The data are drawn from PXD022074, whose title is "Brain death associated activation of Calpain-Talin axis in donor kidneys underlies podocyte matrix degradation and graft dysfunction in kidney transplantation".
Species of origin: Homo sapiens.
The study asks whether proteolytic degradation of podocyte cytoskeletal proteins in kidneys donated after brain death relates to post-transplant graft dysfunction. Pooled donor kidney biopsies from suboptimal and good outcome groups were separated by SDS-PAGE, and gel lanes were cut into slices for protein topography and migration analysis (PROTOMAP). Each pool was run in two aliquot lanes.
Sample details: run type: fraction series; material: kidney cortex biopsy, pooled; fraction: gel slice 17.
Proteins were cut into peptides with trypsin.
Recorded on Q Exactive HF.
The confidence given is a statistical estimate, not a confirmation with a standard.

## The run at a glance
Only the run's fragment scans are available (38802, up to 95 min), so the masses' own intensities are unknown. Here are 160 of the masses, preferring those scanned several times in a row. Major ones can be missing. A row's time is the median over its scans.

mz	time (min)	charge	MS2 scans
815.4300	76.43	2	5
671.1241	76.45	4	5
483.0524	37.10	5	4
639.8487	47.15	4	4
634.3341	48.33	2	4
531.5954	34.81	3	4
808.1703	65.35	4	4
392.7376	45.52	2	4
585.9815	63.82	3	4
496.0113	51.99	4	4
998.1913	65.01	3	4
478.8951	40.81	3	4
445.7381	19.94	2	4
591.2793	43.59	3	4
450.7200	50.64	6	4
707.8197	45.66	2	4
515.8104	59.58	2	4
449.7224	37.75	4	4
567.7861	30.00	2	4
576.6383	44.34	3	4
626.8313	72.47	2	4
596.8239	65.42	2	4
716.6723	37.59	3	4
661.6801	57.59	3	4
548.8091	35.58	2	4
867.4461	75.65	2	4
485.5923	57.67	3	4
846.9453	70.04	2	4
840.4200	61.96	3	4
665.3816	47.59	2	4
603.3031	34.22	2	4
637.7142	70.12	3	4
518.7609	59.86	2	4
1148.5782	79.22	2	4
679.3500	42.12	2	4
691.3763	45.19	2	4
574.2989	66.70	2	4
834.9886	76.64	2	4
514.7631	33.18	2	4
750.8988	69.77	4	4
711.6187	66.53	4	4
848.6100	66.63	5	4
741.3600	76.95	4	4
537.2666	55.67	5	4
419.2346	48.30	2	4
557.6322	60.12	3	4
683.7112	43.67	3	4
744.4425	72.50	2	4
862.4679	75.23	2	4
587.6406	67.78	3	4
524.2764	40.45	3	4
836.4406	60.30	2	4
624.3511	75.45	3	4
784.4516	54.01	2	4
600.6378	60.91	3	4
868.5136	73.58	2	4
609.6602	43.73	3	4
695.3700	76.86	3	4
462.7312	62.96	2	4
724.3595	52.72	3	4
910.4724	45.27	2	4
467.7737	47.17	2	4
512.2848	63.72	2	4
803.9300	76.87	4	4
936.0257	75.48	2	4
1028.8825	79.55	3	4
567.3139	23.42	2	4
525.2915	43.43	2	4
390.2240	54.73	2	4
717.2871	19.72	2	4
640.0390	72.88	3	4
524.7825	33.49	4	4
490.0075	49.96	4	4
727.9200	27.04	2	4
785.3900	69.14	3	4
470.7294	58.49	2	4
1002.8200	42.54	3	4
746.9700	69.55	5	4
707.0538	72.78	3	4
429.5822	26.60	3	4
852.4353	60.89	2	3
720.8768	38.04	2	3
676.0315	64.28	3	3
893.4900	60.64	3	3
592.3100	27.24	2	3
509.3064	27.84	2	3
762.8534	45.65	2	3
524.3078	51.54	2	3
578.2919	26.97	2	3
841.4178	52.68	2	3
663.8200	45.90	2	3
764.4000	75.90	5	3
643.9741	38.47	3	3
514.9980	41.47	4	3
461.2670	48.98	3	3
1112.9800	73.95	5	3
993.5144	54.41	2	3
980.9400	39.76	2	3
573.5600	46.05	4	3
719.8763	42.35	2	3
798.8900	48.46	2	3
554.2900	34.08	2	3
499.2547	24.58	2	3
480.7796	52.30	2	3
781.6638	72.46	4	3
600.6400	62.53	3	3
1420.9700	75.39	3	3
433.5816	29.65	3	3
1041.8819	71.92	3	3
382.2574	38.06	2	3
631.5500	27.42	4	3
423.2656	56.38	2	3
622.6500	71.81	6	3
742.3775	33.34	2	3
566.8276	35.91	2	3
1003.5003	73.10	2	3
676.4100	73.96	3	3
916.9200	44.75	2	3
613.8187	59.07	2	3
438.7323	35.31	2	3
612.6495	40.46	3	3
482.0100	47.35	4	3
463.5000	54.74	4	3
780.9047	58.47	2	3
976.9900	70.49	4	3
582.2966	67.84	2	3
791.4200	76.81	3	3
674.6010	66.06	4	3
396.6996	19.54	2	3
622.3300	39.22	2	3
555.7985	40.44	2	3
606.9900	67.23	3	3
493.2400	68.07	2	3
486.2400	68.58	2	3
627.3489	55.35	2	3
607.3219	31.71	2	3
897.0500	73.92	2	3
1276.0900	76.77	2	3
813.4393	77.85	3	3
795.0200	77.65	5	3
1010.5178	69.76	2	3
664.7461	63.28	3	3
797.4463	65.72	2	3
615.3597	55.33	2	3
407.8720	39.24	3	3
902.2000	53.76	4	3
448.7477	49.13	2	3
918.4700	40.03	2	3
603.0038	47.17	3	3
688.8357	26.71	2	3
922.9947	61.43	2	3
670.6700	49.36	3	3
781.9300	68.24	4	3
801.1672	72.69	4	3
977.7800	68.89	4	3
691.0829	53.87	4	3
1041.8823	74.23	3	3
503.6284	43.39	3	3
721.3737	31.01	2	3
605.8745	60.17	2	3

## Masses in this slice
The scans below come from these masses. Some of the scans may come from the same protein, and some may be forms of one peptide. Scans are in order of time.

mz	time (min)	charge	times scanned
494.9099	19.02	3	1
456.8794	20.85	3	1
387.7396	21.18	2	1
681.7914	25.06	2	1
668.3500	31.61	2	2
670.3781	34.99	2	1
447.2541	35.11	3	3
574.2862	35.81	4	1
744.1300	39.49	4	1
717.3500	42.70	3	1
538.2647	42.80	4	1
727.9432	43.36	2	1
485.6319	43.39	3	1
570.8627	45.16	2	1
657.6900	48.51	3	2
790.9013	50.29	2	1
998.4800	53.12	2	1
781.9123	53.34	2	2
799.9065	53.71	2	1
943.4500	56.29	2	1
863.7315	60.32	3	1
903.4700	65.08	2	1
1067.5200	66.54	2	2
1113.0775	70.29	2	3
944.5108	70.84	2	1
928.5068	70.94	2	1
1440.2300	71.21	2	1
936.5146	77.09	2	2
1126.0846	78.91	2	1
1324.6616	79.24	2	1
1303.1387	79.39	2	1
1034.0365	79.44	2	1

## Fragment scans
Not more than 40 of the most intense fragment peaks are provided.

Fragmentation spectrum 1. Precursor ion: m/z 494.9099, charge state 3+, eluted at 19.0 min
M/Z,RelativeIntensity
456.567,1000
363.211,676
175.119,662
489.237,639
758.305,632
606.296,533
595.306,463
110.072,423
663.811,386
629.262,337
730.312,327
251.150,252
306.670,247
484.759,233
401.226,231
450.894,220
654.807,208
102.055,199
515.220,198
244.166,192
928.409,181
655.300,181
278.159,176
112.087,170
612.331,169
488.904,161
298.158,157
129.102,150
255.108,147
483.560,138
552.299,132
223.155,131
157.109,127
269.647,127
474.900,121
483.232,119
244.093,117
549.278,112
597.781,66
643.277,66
Top candidate: DRNENEIGHSRR
Estimated confidence: confident, 99%
Competing matches: none found
Source protein: Sideroflexin-2 (SFXN2, Q96NB2)
Peak assignments: 102.055 immonium E, 110.072 immonium H, 112.087 immonium R-NH3, 157.109 y1-H2O+, 175.119 y1+, 244.093 internal-NE, 255.108 b2-NH3+, 269.647 y4-NH3++, 278.159 y4++, 298.158 y5-NH3++, 306.670 y5++, 363.211 y6++, 401.226 y3-NH3+, 456.567 y11+++, 484.759 y8++, 488.904 parent-H2O+++, 489.237 parent-NH3+++, 515.220 b4+, 549.278 y9++, 595.306 y5-NH3+, 597.781 y10-NH3++, 606.296 y10++, 612.331 y5+, 629.262 b5+, 654.807 b11++, 730.312 a6+, 758.305 b6+, 928.409 b8+

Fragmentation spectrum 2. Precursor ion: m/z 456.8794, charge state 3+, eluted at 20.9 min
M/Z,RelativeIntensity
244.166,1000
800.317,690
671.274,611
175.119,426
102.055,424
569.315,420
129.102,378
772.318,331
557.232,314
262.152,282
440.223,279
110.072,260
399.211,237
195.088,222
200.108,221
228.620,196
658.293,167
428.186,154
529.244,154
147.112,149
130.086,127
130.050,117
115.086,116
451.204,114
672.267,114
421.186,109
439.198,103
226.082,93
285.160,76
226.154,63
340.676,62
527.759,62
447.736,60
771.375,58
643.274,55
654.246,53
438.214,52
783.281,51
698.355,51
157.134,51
Top candidate: (ac)-DRNENEIGHSR
Estimated confidence: probable, 85%
Competing matches: none found
Source protein: Sideroflexin-2 (SFXN2, Q96NB2)
Peak assignments: 102.055 immonium E, 110.072 immonium H, 130.050 a1+, 175.119 y1+, 195.088 internal-GH, 200.108 y3++, 228.620 y4++, 262.152 y2+, 285.160 y5++, 340.676 y6-H2O++, 399.211 y3+, 428.186 b3+, 438.214 y4-H2O+, 439.198 y4-NH3+, 451.204 parent-NH3+++, 557.232 b4+, 569.315 y5+, 643.274 a5+, 654.246 b5-NH3+, 671.274 b5+, 698.355 y6+, 772.318 a6+, 783.281 b6-NH3+, 800.317 b6+

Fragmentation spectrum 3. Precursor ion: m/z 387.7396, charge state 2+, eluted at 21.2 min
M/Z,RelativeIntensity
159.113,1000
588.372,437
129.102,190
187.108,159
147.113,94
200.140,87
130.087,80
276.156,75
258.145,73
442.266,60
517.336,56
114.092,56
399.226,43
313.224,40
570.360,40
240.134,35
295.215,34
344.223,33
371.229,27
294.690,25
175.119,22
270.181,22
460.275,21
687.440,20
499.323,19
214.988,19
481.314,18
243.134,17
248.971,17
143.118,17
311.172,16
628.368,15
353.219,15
Top candidate: SVAKLEK
Estimated confidence: confident, 99%
Competing matches: none found
Source protein: Isoform 2 of Tropomyosin alpha-3 chain (TPM3, P06753-2) (or a close relative)
Peak assignments: 129.102 y1-H2O+, 130.087 y1-NH3+, 147.113 y1+, 159.113 a2+, 187.108 b2+, 200.140 internal-AK, 240.134 b3-H2O+, 243.134 internal-LE, 258.145 b3+, 276.156 y2+, 294.690 y5++, 313.224 internal-AKL, 344.223 y6++, 371.229 y3-H2O+, 442.266 internal-AKLE, 481.314 b5-H2O+, 499.323 b5+, 517.336 y4+, 570.360 y5-H2O+, 588.372 y5+, 628.368 b6+, 687.440 y6+

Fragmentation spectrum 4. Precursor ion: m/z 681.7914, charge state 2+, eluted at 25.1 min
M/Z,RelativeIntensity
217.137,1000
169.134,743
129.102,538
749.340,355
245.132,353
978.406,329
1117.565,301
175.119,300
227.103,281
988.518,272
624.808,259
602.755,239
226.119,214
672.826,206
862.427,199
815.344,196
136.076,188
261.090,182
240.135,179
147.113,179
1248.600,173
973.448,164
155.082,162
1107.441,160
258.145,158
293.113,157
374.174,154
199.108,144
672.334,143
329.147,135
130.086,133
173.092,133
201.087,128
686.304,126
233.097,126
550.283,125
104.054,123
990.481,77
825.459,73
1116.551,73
Top candidate: ASPEYEENMHR
Estimated confidence: confident, 99%
Competing matches: none found
Source protein: Endoplasmic reticulum resident protein 27 (ERP27, Q96DN0)
Peak assignments: 104.054 immonium M, 136.076 immonium Y, 175.119 y1+, 602.755 y9++, 686.304 y5+, 815.344 y6+, 978.406 y7+, 1107.441 y8+

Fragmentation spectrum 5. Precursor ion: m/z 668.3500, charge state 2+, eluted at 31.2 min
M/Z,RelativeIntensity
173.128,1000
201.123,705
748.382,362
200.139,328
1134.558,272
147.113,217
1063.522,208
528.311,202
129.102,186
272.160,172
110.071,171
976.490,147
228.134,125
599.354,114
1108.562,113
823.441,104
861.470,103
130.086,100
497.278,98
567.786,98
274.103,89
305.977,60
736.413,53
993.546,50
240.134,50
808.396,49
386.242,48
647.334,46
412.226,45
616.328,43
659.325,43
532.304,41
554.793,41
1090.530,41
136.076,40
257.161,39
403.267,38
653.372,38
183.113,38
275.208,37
Top candidate: NLDGISHAPNAVK
Estimated confidence: probable, 90%
Competing matches: none found
Source protein: Gamma-glutamyl hydrolase (GGH, Q92820)
Peak assignments: 110.071 immonium H, 129.102 y1-H2O+, 130.086 y1-NH3+, 147.113 y1+, 200.139 a2+, 228.134 b2+, 412.226 y8++, 497.278 y10++, 528.311 y5+, 554.793 y11++, 599.354 y6+, 736.413 y7+, 808.396 b8+, 823.441 y8+, 993.546 y10+, 1090.530 b11+, 1108.562 y11+
Probably co-isolated: SLASDITDEQKK, charge 2, m/z 667.84; its peaks: 201.123 b2+, 272.160 b3+, 275.208 y2+, 403.267 y3+, 647.334 y5+, 748.382 y6+, 861.470 y7+, 976.490 y8+, 1063.522 y9+, 1134.558 y10+

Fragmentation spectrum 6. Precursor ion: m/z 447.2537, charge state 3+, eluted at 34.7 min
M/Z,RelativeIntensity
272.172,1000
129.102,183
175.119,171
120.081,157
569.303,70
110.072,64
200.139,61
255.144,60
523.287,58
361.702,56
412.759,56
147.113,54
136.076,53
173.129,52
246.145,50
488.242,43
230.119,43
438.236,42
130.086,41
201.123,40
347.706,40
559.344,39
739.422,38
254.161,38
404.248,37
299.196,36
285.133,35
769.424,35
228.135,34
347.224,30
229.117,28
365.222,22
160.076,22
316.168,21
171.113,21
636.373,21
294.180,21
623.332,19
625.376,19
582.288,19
Top candidate: VKHFLNITDPR
Estimated confidence: confident, 99%
Competing matches: none found
Source protein: Sideroflexin-2 (SFXN2, Q96NB2)
Peak assignments: 110.072 immonium H, 120.081 immonium F, 175.119 y1+, 200.139 internal-LN-CO, 228.135 internal-LN, 254.161 y2-H2O+, 255.144 y2-NH3+, 272.172 y2+, 285.133 internal-HF, 347.224 b3-H2O+, 361.702 b6-NH3++, 488.242 y4+, 625.376 b5+, 739.422 b6+

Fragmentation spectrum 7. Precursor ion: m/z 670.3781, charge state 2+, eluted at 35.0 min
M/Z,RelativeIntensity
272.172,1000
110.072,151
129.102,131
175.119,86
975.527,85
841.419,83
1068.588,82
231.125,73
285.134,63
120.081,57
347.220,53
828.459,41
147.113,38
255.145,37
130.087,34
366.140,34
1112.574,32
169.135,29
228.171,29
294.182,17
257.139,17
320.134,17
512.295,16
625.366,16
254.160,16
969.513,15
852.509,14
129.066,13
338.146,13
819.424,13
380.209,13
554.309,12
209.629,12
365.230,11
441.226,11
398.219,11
Top candidate: VKHFLNITDPR
Estimated confidence: confident, 99%
Competing matches: none found
Source protein: Sideroflexin-2 (SFXN2, Q96NB2)
Peak assignments: 110.072 immonium H, 120.081 immonium F, 175.119 y1+, 228.171 b2+, 254.160 y2-H2O+, 255.145 y2-NH3+, 257.139 internal-HF-CO, 272.172 y2+, 285.134 internal-HF, 347.220 b3-H2O+, 365.230 b3+, 398.219 internal-HFL, 512.295 b4+, 828.459 y7+, 852.509 b7+, 975.527 y8+, 1068.588 b9+

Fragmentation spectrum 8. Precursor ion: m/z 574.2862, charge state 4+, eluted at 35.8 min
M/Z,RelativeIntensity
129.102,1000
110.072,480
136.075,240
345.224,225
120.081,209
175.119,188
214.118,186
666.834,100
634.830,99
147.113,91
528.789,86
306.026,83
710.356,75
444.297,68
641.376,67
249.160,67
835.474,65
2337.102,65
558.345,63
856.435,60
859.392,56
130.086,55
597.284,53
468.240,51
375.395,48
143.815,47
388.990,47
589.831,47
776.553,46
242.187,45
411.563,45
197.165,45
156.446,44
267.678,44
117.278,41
Top candidate: KLYDSAFHPDTGEKM(ox)NVIGR
Estimated confidence: probable, 90%
Competing matches: none found
Source protein: Sideroflexin-2 (SFXN2, Q96NB2)
Peak assignments: 110.072 immonium H, 120.081 immonium F, 136.075 immonium Y, 175.119 y1+, 242.187 b2+, 345.224 y3+, 444.297 y4+, 558.345 y5+, 641.376 y6-CH4SO+, 666.834 y12++

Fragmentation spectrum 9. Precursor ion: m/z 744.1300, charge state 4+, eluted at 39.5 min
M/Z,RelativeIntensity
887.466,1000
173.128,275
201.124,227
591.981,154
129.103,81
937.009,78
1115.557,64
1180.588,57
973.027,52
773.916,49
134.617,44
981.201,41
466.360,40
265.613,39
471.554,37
Top candidate: SLLSN(deam)VEGDNAVPMQHNNRPTQPLKGR
Estimated confidence: unlikely, 20%
Competing matches: SLLSNVEGDN(deam)AVPMQHNNRPTQPLKGR (unlikely, 15%)
Too few site-determining ions to place the modification firmly.
Source protein: Carbonic anhydrase 1 (CA1, P00915), if the peptide is right
Peak assignments, assuming the first: 173.128 a2+, 201.124 b2+, 591.981 y15+++, 887.466 y15++, 937.009 y16++, 1115.557 y20++

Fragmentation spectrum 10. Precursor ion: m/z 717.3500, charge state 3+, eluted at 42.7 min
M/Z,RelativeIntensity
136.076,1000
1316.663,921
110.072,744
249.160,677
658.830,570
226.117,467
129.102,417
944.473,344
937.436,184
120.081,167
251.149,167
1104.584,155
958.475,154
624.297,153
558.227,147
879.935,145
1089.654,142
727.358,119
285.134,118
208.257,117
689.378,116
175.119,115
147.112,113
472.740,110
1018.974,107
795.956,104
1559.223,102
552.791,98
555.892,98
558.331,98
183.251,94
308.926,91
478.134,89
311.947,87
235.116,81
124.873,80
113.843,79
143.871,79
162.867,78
Top candidate: LYDSAFHPDTGEKMNVIGR
Estimated confidence: confident, 99%
Competing matches: none found
Source protein: Sideroflexin-2 (SFXN2, Q96NB2)
Peak assignments: 110.072 immonium H, 120.081 immonium F, 136.076 immonium Y, 175.119 y1+, 235.116 internal-HP, 249.160 a2+, 285.134 internal-FH, 552.791 y10++, 558.331 y5+, 658.830 y12++, 689.378 y6+, 727.358 y13++, 879.935 y16++, 937.436 y17++, 1018.974 y18++, 1104.584 y10+, 1316.663 y12+

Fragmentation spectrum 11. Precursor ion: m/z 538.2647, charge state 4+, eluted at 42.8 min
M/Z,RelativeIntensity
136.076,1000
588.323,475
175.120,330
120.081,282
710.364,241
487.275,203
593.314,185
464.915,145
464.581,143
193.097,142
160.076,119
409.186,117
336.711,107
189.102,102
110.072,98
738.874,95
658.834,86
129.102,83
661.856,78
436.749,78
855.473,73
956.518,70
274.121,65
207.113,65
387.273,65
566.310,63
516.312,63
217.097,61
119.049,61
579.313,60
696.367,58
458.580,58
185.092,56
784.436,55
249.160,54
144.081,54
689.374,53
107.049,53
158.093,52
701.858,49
Same neutral mass as scan 10, at another charge and at about the same time. Recurring here: scan 10's y1+, y6+ and y12++.
Top candidate: LYDSAFHPDTGEKMNVIGR
Estimated confidence: possible, 60%
Competing matches: none found
Source protein: Sideroflexin-2 (SFXN2, Q96NB2), if the peptide is right
Peak assignments: 110.072 immonium H, 120.081 immonium F, 136.076 immonium Y, 158.093 y1-NH3+, 175.120 y1+, 249.160 a2+, 658.834 y12++, 689.374 y6+

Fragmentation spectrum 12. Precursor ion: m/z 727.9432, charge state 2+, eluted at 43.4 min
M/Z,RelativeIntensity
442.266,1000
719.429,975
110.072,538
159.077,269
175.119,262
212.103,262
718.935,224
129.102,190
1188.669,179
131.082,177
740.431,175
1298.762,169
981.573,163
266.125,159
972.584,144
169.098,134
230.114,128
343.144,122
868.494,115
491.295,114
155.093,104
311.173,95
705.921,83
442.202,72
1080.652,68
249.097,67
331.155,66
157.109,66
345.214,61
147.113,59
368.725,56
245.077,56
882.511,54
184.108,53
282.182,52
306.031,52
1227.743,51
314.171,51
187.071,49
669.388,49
Top candidate: RAAAIGITQVVISR
Estimated confidence: confident, 99%
Competing matches: none found
Source protein: Sideroflexin-2 (SFXN2, Q96NB2)
Peak assignments: 157.109 y1-H2O+, 175.119 y1+, 368.725 b8-H2O++, 491.295 b10++, 718.935 parent-H2O++, 719.429 parent-NH3++, 882.511 b9+, 972.584 y9+, 981.573 b10+, 1080.652 b11+, 1227.743 y12+
Probably co-isolated: SAADELQANLPPTK, charge 2, m/z 727.88; its peaks: 147.113 y1+, 159.077 b2+, 230.114 b3+, 345.214 y3+, 442.266 y4+, 669.388 y6+, 740.431 y7+, 868.494 y8+

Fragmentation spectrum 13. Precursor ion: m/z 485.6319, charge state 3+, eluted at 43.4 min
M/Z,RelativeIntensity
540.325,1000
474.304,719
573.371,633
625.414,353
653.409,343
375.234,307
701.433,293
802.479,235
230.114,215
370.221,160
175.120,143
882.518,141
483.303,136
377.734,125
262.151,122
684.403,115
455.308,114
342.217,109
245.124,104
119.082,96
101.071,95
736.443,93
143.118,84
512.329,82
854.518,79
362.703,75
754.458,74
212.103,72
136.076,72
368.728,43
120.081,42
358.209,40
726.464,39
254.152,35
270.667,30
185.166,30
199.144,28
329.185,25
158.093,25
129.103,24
Top candidate: RAAAIGITQVVISR
Estimated confidence: confident, 99%
Competing matches: none found
Source protein: Sideroflexin-2 (SFXN2, Q96NB2)
Peak assignments: 101.071 immonium Q, 158.093 y1-NH3+, 175.120 y1+, 199.144 internal-VV, 212.103 internal-TQ-H2O, 230.114 internal-TQ, 245.124 y2-NH3+, 262.151 y2+, 270.667 b6++, 329.185 internal-TQV, 342.217 y6-H2O++, 358.209 y3-NH3+, 368.728 b8-H2O++, 370.221 b4+, 375.234 y3+, 377.734 b8++, 455.308 a5+, 474.304 y4+, 483.303 b5+, 512.329 a6+, 540.325 b6+, 573.371 y5+, 625.414 a7+, 653.409 b7+, 684.403 y6-NH3+, 701.433 y6+, 726.464 a8+, 736.443 b8-H2O+, 754.458 b8+, 802.479 y7+, 854.518 a9+, 882.518 b9+

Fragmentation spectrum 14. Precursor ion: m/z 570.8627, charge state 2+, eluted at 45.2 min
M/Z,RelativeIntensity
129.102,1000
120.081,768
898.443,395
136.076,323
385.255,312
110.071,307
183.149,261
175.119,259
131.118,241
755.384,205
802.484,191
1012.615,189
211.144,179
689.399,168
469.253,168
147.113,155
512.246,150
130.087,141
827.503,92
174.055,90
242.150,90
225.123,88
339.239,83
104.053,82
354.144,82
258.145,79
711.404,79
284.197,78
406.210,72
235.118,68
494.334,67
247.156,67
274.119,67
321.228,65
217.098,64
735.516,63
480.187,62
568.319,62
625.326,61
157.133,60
Top candidate: KPIIGILMQK
Estimated confidence: confident, 99%
Competing matches: none found
Source protein: Gamma-glutamyl hydrolase (GGH, Q92820)
Peak assignments: 104.053 immonium M, 129.102 y1-H2O+, 130.087 y1-NH3+, 147.113 y1+, 258.145 y2-NH3+, 321.228 b3-H2O+, 339.239 b3+, 406.210 y3+, 689.399 y6+, 735.516 b7+, 802.484 y7+, 1012.615 y9+

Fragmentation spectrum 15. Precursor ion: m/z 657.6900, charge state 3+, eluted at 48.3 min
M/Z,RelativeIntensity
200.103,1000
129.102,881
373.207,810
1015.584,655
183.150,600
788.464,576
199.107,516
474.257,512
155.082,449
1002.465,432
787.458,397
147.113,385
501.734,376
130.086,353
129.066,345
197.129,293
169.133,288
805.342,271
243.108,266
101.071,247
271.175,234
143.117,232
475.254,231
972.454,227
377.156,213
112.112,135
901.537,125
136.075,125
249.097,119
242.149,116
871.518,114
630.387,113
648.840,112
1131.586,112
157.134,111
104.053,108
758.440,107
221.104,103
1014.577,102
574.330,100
Top candidate: (+26)-ALKDEEKMELQEIQLK
Estimated confidence: unlikely, 35%
Competing matches: none found
Source protein: Isoform 2 of Tropomyosin alpha-3 chain (TPM3, P06753-2) (or a close relative), if the peptide is right
Peak assignments: 101.071 immonium Q, 104.053 immonium M, 129.102 y1-H2O+, 130.086 y1-NH3+, 147.113 y1+, 183.150 a2+, 630.387 y5+, 758.440 y6+, 871.518 y7+, 1131.586 y9+

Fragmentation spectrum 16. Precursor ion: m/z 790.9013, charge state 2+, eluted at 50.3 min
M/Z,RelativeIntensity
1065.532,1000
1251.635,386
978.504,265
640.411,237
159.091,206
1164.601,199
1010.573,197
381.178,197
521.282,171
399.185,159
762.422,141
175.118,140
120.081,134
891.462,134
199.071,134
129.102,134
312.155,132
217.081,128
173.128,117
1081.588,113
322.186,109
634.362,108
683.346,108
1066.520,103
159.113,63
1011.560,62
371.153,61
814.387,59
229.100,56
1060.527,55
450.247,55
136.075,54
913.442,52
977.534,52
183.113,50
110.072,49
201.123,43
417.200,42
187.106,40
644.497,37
Top candidate: ESISVSSEQLAQFR
Estimated confidence: confident, 99%
Competing matches: none found
Source protein: Carbonic anhydrase 1 (CA1, P00915)
Peak assignments: 120.081 immonium F, 159.113 internal-SV-CO, 173.128 internal-SI-CO, 175.118 y1+, 183.113 internal-SI-H2O, 187.106 internal-SV, 199.071 b2-H2O+, 201.123 internal-SI, 217.081 b2+, 312.155 b3-H2O+, 322.186 y2+, 399.185 b4-H2O+, 417.200 b4+, 450.247 y3+, 521.282 y4+, 634.362 y5+, 762.422 y6+, 891.462 y7+, 978.504 y8+, 1060.527 b10+, 1065.532 y9+, 1164.601 y10+, 1251.635 y11+

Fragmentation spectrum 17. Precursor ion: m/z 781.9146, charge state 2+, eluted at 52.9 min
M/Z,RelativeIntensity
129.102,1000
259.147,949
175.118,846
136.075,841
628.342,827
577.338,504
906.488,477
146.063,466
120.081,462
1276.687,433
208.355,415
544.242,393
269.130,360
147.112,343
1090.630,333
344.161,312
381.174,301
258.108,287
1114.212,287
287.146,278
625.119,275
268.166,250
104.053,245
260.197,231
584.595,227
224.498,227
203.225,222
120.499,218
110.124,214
Top candidate: (ac)-MLGEALSKNPGYIK
Estimated confidence: likely, 80%
Competing matches: none found
Source protein: Prohibitin-2 (PHB2, Q99623), if the peptide is right
Peak assignments: 104.053 immonium M, 129.102 y1-H2O+, 136.075 immonium Y, 146.063 a1+, 147.112 y1+, 258.108 internal-GEA, 259.147 a2+, 260.197 y2+, 269.130 b2-H2O+, 287.146 b2+, 344.161 b3+, 544.242 b5+, 577.338 y5+, 906.488 y8+, 1090.630 y10+, 1276.687 y12+

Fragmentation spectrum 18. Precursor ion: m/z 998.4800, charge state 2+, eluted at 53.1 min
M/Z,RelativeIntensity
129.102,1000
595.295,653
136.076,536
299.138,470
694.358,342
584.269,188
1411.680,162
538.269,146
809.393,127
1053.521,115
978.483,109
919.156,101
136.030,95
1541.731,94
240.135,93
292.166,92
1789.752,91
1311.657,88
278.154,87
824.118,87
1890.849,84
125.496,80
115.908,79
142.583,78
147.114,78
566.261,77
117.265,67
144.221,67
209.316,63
Top candidate: YYKETSGLMLDVGPYMK selected as M+1
Estimated confidence: confident, 99%
Competing matches: none found
Source protein: Phospholysine phosphohistidine inorganic pyrophosphate phosphatase (LHPP, Q9H008)
Peak assignments: 129.102 y1-H2O+, 136.076 immonium Y, 147.114 y1+, 278.154 y2+, 292.166 internal-YK, 299.138 a2+, 538.269 y4+, 566.261 b4-H2O+, 584.269 b4+, 595.295 y5+, 694.358 y6+, 809.393 y7+, 1053.521 y9+, 1411.680 y13+

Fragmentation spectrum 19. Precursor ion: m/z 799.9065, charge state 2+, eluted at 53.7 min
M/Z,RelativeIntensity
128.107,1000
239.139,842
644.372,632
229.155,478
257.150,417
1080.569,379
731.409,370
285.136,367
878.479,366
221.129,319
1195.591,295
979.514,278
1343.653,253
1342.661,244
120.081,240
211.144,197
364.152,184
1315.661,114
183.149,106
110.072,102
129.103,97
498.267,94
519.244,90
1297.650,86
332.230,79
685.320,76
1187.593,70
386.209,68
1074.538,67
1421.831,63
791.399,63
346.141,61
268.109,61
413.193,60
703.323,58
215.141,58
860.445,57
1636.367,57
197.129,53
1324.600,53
Top candidate: (ac)-LTFDTTFSPNTGKK
Estimated confidence: probable, 85%
Competing matches: none found
Source protein: Non-selective voltage-gated ion channel VDAC2 (VDAC2, P45880)
Peak assignments: 120.081 immonium F, 128.107 a1+, 129.103 y1-H2O+, 229.155 a2+, 239.139 b2-H2O+, 257.150 b2+, 332.230 y3+, 346.141 internal-TFD-H2O, 364.152 internal-TFD, 386.209 b3-H2O+, 498.267 internal-PNTGK, 519.244 b4+, 644.372 y6+, 703.323 b6-H2O+, 731.409 y7+, 791.399 parent-NH3++, 878.479 y8+, 979.514 y9+, 1080.569 y10+, 1195.591 y11+, 1324.600 b12+, 1342.661 y12+, 1343.653 y12+ isotope

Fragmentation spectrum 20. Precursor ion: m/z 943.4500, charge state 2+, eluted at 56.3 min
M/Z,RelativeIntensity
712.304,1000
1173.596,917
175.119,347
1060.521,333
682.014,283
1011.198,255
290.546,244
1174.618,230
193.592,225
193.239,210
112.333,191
Top candidate: YRNYDIPAEMTGLWR selected as M+1
Estimated confidence: possible, 60%
Competing matches: none found
Source protein: Chloride intracellular channel protein 5 (CLIC5, Q9NZA1), if the peptide is right
Peak assignments: 175.119 y1+, 712.304 b5+, 1060.521 y9+, 1173.596 y10+

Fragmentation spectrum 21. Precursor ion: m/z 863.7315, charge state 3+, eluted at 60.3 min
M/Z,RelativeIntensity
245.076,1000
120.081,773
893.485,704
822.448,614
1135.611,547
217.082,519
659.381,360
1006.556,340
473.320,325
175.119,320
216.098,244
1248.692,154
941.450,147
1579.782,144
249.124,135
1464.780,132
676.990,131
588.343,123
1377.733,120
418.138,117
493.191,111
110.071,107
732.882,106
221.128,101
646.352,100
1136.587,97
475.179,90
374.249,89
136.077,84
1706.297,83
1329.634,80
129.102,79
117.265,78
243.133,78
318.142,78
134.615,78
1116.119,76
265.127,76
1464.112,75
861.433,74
Top candidate: DEFTNTC(cam)AADSEIELAYADVAKR
Estimated confidence: confident, 99%
Competing matches: none found
Source protein: Chloride intracellular channel protein 5 (CLIC5, Q9NZA1)
Peak assignments: 120.081 immonium F, 136.077 immonium Y, 175.119 y1+, 216.098 internal-TN, 217.082 a2+, 221.128 internal-FT-CO, 243.133 internal-EI, 245.076 b2+, 249.124 internal-FT, 374.249 y3+, 418.138 internal-C(cam)AAD, 473.320 y4+, 475.179 b4-H2O+, 493.191 b4+, 588.343 y5+, 659.381 y6+, 732.882 y13++, 822.448 y7+, 861.433 y16++, 893.485 y8+, 941.450 y17++, 1006.556 y9+, 1135.611 y10+, 1248.692 y11+, 1377.733 y12+, 1464.780 y13+, 1579.782 y14+

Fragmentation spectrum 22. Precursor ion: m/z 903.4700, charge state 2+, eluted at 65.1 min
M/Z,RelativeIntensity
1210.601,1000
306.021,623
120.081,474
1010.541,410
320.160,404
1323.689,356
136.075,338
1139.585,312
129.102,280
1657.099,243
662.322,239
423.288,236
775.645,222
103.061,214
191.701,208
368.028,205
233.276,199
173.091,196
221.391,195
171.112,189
Top candidate: TAFYLAEFFVNEARK
Estimated confidence: probable, 90%
Competing matches: none found
Source protein: Gamma-glutamyl hydrolase (GGH, Q92820)
Peak assignments: 120.081 immonium F, 129.102 y1-H2O+, 136.075 immonium Y, 173.091 b2+, 320.160 b3+, 1010.541 y8+, 1139.585 y9+, 1210.601 y10+, 1323.689 y11+

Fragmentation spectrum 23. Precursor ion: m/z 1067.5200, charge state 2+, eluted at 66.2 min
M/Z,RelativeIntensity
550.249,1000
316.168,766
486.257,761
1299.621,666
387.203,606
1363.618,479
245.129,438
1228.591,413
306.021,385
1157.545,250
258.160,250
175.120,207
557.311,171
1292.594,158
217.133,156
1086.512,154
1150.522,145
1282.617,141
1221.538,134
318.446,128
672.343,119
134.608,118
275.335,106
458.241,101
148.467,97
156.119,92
Top candidate: WVPFAAVAAANC(cam)VNIPM(ox)MR
Estimated confidence: possible, 45%
Competing matches: WVPFAAVAAANC(cam)VNIPMM(ox)R (possible, 45%)
Too few site-determining ions to place the modification firmly.
Source protein: Sideroflexin-2 (SFXN2, Q96NB2)
Peak assignments, assuming the first: 175.120 y1+, 258.160 a2+, 316.168 internal-PFA, 387.203 internal-PFAA, 550.249 y4+, 557.311 internal-PFAAVA, 672.343 b6+, 1150.522 y9+, 1221.538 y10+, 1228.591 y11-CH4SO+, 1292.594 y11+, 1363.618 y12+

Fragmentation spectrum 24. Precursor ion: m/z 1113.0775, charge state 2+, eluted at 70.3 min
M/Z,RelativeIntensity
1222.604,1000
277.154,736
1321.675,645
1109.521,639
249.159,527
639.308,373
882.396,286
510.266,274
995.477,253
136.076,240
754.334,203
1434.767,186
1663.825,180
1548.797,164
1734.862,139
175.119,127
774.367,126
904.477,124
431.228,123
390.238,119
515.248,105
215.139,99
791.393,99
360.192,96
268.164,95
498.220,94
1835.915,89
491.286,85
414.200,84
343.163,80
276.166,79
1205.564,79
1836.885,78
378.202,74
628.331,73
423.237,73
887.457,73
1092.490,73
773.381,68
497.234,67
Top candidate: IYLTADNLVLNLQDESFTR
Estimated confidence: confident, 99%
Competing matches: none found
Source protein: Prohibitin-2 (PHB2, Q99623)
Peak assignments: 136.076 immonium Y, 175.119 y1+, 215.139 internal-LT, 249.159 a2+, 276.166 y2+, 277.154 b2+, 343.163 internal-DNL, 360.192 internal-YLT-H2O, 378.202 internal-YLT, 390.238 b3+, 414.200 internal-ADNL, 423.237 y3+, 491.286 b4+, 510.266 y4+, 639.308 y5+, 754.334 y6+, 773.381 b7-H2O+, 774.367 b7-NH3+, 791.393 b7+, 882.396 y7+, 887.457 b8-NH3+, 904.477 b8+, 995.477 y8+, 1092.490 y9-NH3+, 1109.521 y9+, 1222.604 y10+, 1321.675 y11+, 1434.767 y12+, 1548.797 y13+, 1663.825 y14+, 1734.862 y15+, 1835.915 y16+

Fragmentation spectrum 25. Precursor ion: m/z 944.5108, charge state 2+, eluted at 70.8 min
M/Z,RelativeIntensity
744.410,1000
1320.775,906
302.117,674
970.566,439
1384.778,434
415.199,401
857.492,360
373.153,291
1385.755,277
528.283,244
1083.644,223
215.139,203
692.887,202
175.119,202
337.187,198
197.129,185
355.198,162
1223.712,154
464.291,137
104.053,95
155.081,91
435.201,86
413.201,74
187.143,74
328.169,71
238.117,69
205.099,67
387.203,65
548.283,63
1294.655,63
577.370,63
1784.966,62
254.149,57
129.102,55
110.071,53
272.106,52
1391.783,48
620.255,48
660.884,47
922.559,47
Top candidate: ITMSAPGM(ox)ILLPVIMER
Estimated confidence: confident, 99%
Competing matches: none found
Source protein: Sideroflexin-2 (SFXN2, Q96NB2)
Peak assignments: 104.053 immonium M, 155.081 internal-PG, 175.119 y1+, 187.143 a2+, 197.129 b2-H2O+, 215.139 b2+, 302.117 internal-PGM(ox), 328.169 b3-H2O+, 373.153 internal-APGM(ox), 415.199 b4-H2O+, 435.201 y3+, 528.283 internal-PGM(ox)IL, 548.283 y4+, 660.884 y12-CH4SO++, 692.887 y12++, 744.410 y6+, 857.492 y7+, 970.566 y8+, 1083.644 y9+, 1223.712 y11-CH4SO+, 1320.775 y12-CH4SO+, 1384.778 y12+

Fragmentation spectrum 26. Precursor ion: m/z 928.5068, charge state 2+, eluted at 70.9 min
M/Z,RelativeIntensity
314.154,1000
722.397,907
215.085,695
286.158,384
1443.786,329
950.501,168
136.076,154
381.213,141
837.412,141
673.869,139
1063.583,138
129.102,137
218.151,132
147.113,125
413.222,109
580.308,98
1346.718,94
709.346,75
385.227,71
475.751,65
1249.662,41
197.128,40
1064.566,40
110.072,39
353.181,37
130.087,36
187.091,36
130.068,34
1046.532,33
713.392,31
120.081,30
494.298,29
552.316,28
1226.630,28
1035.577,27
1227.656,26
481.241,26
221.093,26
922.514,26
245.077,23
Top candidate: (+26)-MGVVPPGTQVEQLLYAK
Estimated confidence: probable, 85%
Competing matches: none found
Source protein: Sideroflexin-2 (SFXN2, Q96NB2)
Peak assignments: 129.102 y1-H2O+, 130.068 a1+, 130.087 y1-NH3+, 136.076 immonium Y, 147.113 y1+, 187.091 a2+, 197.128 internal-VP, 215.085 b2+, 218.151 y2+, 286.158 a3+, 314.154 b3+, 353.181 internal-PPGT, 381.213 y3+, 385.227 a4+, 413.222 b4+, 481.241 internal-PPGTQ, 494.298 y4+, 580.308 internal-PPGTQV, 673.869 y12++, 713.392 y13-H2O++, 722.397 y13++, 1443.786 y13+

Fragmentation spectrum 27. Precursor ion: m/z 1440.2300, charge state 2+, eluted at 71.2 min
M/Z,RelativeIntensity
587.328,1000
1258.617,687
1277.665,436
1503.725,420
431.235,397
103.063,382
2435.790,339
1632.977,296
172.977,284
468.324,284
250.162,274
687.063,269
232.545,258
Top candidate: SALQAIGVEAHQAVMIGDDIVGDVGGAQR selected as M+2
Estimated confidence: unlikely, 35%
Competing matches: SALQAIGVEAHQ(deam)AVMIGDDIVGDVGGAQR selected as M+1 (unlikely, 15%); SALQ(deam)AIGVEAHQAVMIGDDIVGDVGGAQR selected as M+1 (unlikely, 10%)
A deamidated peptide is hard to tell from a heavier isotope of the unmodified one.
Source protein: Phospholysine phosphohistidine inorganic pyrophosphate phosphatase (LHPP, Q9H008), if the peptide is right
Peak assignments, assuming the first: 431.235 y4+, 587.328 y6+, 1258.617 y13+

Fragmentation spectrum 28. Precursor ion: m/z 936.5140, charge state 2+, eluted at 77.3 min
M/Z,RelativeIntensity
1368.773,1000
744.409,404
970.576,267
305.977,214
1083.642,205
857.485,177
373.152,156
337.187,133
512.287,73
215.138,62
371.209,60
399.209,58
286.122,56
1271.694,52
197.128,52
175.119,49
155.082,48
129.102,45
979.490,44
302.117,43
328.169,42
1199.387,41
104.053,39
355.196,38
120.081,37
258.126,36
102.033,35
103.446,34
Compared with scan 25, the neutral mass is about 15.99 Da lighter. Shared peaks include that scan's b2+, y1+, y6+, y7+, y8+ and y9+. Shifted by that mass: scan 25's y12+ to 1368.773.
Top candidate: ITMSAPGMILLPVIMER
Estimated confidence: probable, 90%
Competing matches: none found
Source protein: Sideroflexin-2 (SFXN2, Q96NB2)
Peak assignments: 104.053 immonium M, 155.082 internal-PG, 175.119 y1+, 197.128 b2-H2O+, 215.138 b2+, 286.122 internal-PGM, 328.169 b3-H2O+, 512.287 internal-PGMIL, 744.409 y6+, 857.485 y7+, 970.576 y8+, 1083.642 y9+, 1368.773 y12+

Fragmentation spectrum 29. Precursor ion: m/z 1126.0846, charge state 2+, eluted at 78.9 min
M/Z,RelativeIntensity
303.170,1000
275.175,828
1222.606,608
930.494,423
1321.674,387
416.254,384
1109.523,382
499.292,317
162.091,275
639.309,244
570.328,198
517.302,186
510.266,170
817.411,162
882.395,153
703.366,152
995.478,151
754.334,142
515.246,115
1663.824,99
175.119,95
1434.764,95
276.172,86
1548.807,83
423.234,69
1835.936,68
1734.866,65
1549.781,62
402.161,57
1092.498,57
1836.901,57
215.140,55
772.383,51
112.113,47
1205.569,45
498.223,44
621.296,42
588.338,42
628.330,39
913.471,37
Against scan 24, the neutral mass is about 26.01 Da heavier. Recurring here: that scan's y8+, y9+, y10+, y11+, y12+, y13+, y14+ and y15+. Shifted by that mass: that scan's b2+ to 303.170, b3+ to 416.254, b4+ to 517.302, b7+ to 817.411, b8+ to 930.494.
Top candidate: (+26)-IYLTADNLVLNLQDESFTR
Estimated confidence: probable, 90%
Competing matches: none found
Source protein: Prohibitin-2 (PHB2, Q99623)
Peak assignments: 112.113 a1+, 175.119 y1+, 215.140 internal-LT, 275.175 a2+, 303.170 b2+, 402.161 internal-TADN, 416.254 b3+, 423.234 y3+, 499.292 b4-H2O+, 510.266 y4+, 517.302 b4+, 570.328 b5-H2O+, 588.338 b5+, 621.296 y5-H2O+, 639.309 y5+, 703.366 b6+, 754.334 y6+, 817.411 b7+, 882.395 y7+, 913.471 b8-NH3+, 930.494 b8+, 995.478 y8+, 1092.498 y9-NH3+, 1109.523 y9+, 1205.569 y10-NH3+, 1222.606 y10+, 1321.674 y11+, 1434.764 y12+, 1548.807 y13+, 1663.824 y14+, 1734.866 y15+

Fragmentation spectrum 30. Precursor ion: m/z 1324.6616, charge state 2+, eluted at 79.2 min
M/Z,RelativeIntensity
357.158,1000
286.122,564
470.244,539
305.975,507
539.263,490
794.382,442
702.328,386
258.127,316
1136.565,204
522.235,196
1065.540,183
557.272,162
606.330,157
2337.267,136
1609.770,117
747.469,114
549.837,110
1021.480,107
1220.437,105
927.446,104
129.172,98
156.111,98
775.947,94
Top candidate: (+26)-QMALSYFTATTTAVATAVGMNMLTK
Estimated confidence: possible, 40%
Competing matches: none found
Source protein: Sideroflexin-2 (SFXN2, Q96NB2), if the peptide is right
Peak assignments: 258.127 a2+, 286.122 b2+, 357.158 b3+, 470.244 b4+, 539.263 b5-H2O+, 557.272 b5+, 606.330 y5+, 702.328 b6-H2O+, 794.382 y7+, 1021.480 b9-H2O+, 1065.540 y10+, 1136.565 y11+

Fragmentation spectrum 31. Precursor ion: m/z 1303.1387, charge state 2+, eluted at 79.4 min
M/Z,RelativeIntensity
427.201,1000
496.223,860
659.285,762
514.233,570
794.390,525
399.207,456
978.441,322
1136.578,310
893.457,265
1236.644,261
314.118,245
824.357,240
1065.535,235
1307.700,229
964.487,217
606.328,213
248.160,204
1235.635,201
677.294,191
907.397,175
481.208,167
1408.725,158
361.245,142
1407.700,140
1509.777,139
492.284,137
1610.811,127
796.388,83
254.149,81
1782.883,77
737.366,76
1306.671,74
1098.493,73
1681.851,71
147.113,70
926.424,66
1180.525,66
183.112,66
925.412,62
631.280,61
Top candidate: (pyro)-QMALSYFTATTTAVATAVGMNMLTK
Estimated confidence: confident, 99%
Competing matches: none found
Source protein: Sideroflexin-2 (SFXN2, Q96NB2)
Peak assignments: 147.113 y1+, 248.160 y2+, 314.118 b3+, 361.245 y3+, 399.207 a4+, 427.201 b4+, 492.284 y4+, 496.223 b5-H2O+, 514.233 b5+, 606.328 y5+, 659.285 b6-H2O+, 677.294 b6+, 737.366 y6+, 794.390 y7+, 824.357 b7+, 893.457 y8+, 907.397 b8-H2O+, 925.412 b8+, 964.487 y9+, 978.441 b9-H2O+, 1065.535 y10+, 1136.578 y11+, 1180.525 b11-H2O+, 1235.635 y12+, 1236.644 y12+ isotope, 1306.671 y13+

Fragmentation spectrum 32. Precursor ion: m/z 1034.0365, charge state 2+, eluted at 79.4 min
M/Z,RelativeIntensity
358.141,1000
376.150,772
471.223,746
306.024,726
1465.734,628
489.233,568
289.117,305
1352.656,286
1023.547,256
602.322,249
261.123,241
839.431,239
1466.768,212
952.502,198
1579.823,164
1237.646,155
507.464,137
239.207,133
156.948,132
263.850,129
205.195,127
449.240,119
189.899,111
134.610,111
Top candidate: (+26)-DFSLILDDVAITELSFSR
Estimated confidence: probable, 85%
Competing matches: none found
Source protein: Prohibitin-2 (PHB2, Q99623)
Peak assignments: 261.123 a2+, 289.117 b2+, 358.141 b3-H2O+, 376.150 b3+, 471.223 b4-H2O+, 489.233 b4+, 602.322 b5+, 839.431 y7+, 952.502 y8+, 1023.547 y9+, 1237.646 y11+, 1352.656 y12+, 1465.734 y13+

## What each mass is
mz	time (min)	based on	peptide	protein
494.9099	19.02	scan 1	DRNENEIGHSRR	SFXN2
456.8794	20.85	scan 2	(ac)-DRNENEIGHSR	SFXN2
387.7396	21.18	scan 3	SVAKLEK	TPM3 (or a close relative)
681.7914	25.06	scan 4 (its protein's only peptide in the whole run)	ASPEYEENMHR	ERP27 (rests on one peptide)
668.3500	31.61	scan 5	NLDGISHAPNAVK	GGH
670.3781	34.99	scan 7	VKHFLNITDPR	SFXN2
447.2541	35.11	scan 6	VKHFLNITDPR	SFXN2
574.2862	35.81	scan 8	KLYDSAFHPDTGEKM(ox)NVIGR	SFXN2
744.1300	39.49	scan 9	SLLSN(deam)VEGDNAVPMQHNNRPTQPLKGR (only a guess)	CA1, if the peptide is right
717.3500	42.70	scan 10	LYDSAFHPDTGEKMNVIGR	SFXN2
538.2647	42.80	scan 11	LYDSAFHPDTGEKMNVIGR (uncertain)	SFXN2, if the peptide is right
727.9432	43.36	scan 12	RAAAIGITQVVISR	SFXN2
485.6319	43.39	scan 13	RAAAIGITQVVISR	SFXN2
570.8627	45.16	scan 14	KPIIGILMQK	GGH
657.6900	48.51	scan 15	(+26)-ALKDEEKMELQEIQLK (only a guess)	TPM3 (or a close relative), if the peptide is right
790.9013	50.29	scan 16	ESISVSSEQLAQFR	CA1
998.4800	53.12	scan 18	YYKETSGLMLDVGPYMK selected as M+1	LHPP
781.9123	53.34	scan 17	(ac)-MLGEALSKNPGYIK (uncertain)	PHB2, if the peptide is right
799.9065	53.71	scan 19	(ac)-LTFDTTFSPNTGKK	VDAC2
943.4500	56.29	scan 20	YRNYDIPAEMTGLWR selected as M+1 (uncertain)	CLIC5, if the peptide is right
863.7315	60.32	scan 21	DEFTNTC(cam)AADSEIELAYADVAKR	CLIC5
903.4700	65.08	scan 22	TAFYLAEFFVNEARK	GGH
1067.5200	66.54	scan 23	WVPFAAVAAANC(cam)VNIPM(ox)MR (site uncertain)	SFXN2
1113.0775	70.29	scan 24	IYLTADNLVLNLQDESFTR	PHB2
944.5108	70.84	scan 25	ITMSAPGM(ox)ILLPVIMER	SFXN2
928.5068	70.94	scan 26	(+26)-MGVVPPGTQVEQLLYAK	SFXN2
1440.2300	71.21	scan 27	SALQAIGVEAHQAVMIGDDIVGDVGGAQR selected as M+2 (only a guess)	LHPP, if the peptide is right
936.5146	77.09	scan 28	ITMSAPGMILLPVIMER	SFXN2
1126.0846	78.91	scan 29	(+26)-IYLTADNLVLNLQDESFTR	PHB2
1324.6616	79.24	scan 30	(+26)-QMALSYFTATTTAVATAVGMNMLTK (only a guess)	SFXN2, if the peptide is right
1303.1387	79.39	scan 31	(pyro)-QMALSYFTATTTAVATAVGMNMLTK	SFXN2
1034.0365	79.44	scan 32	(+26)-DFSLILDDVAITELSFSR	PHB2

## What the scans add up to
- Scans 1, 2, 6, 7, 8, 10, 12, 13, 23, 25, 26, 28 and 31: 10 peptides of Sideroflexin-2 (SFXN2, Q96NB2). These scans cover residues 24-34, 55-91, 145-169, 178-196 and 208-249 of its 322 residues. Scans 11 and 30 may belong here too.
- Scans 5, 14 and 22: 3 peptides of Gamma-glutamyl hydrolase (GGH, Q92820). These scans cover residues 33-42 and 254-281 of its 318 residues.
- Scans 24, 29 and 32: 2 peptides of Prohibitin-2 (PHB2, Q99623). These scans cover residues 174-191 and 271-289 of its 299 residues. Scan 17 may belong here too.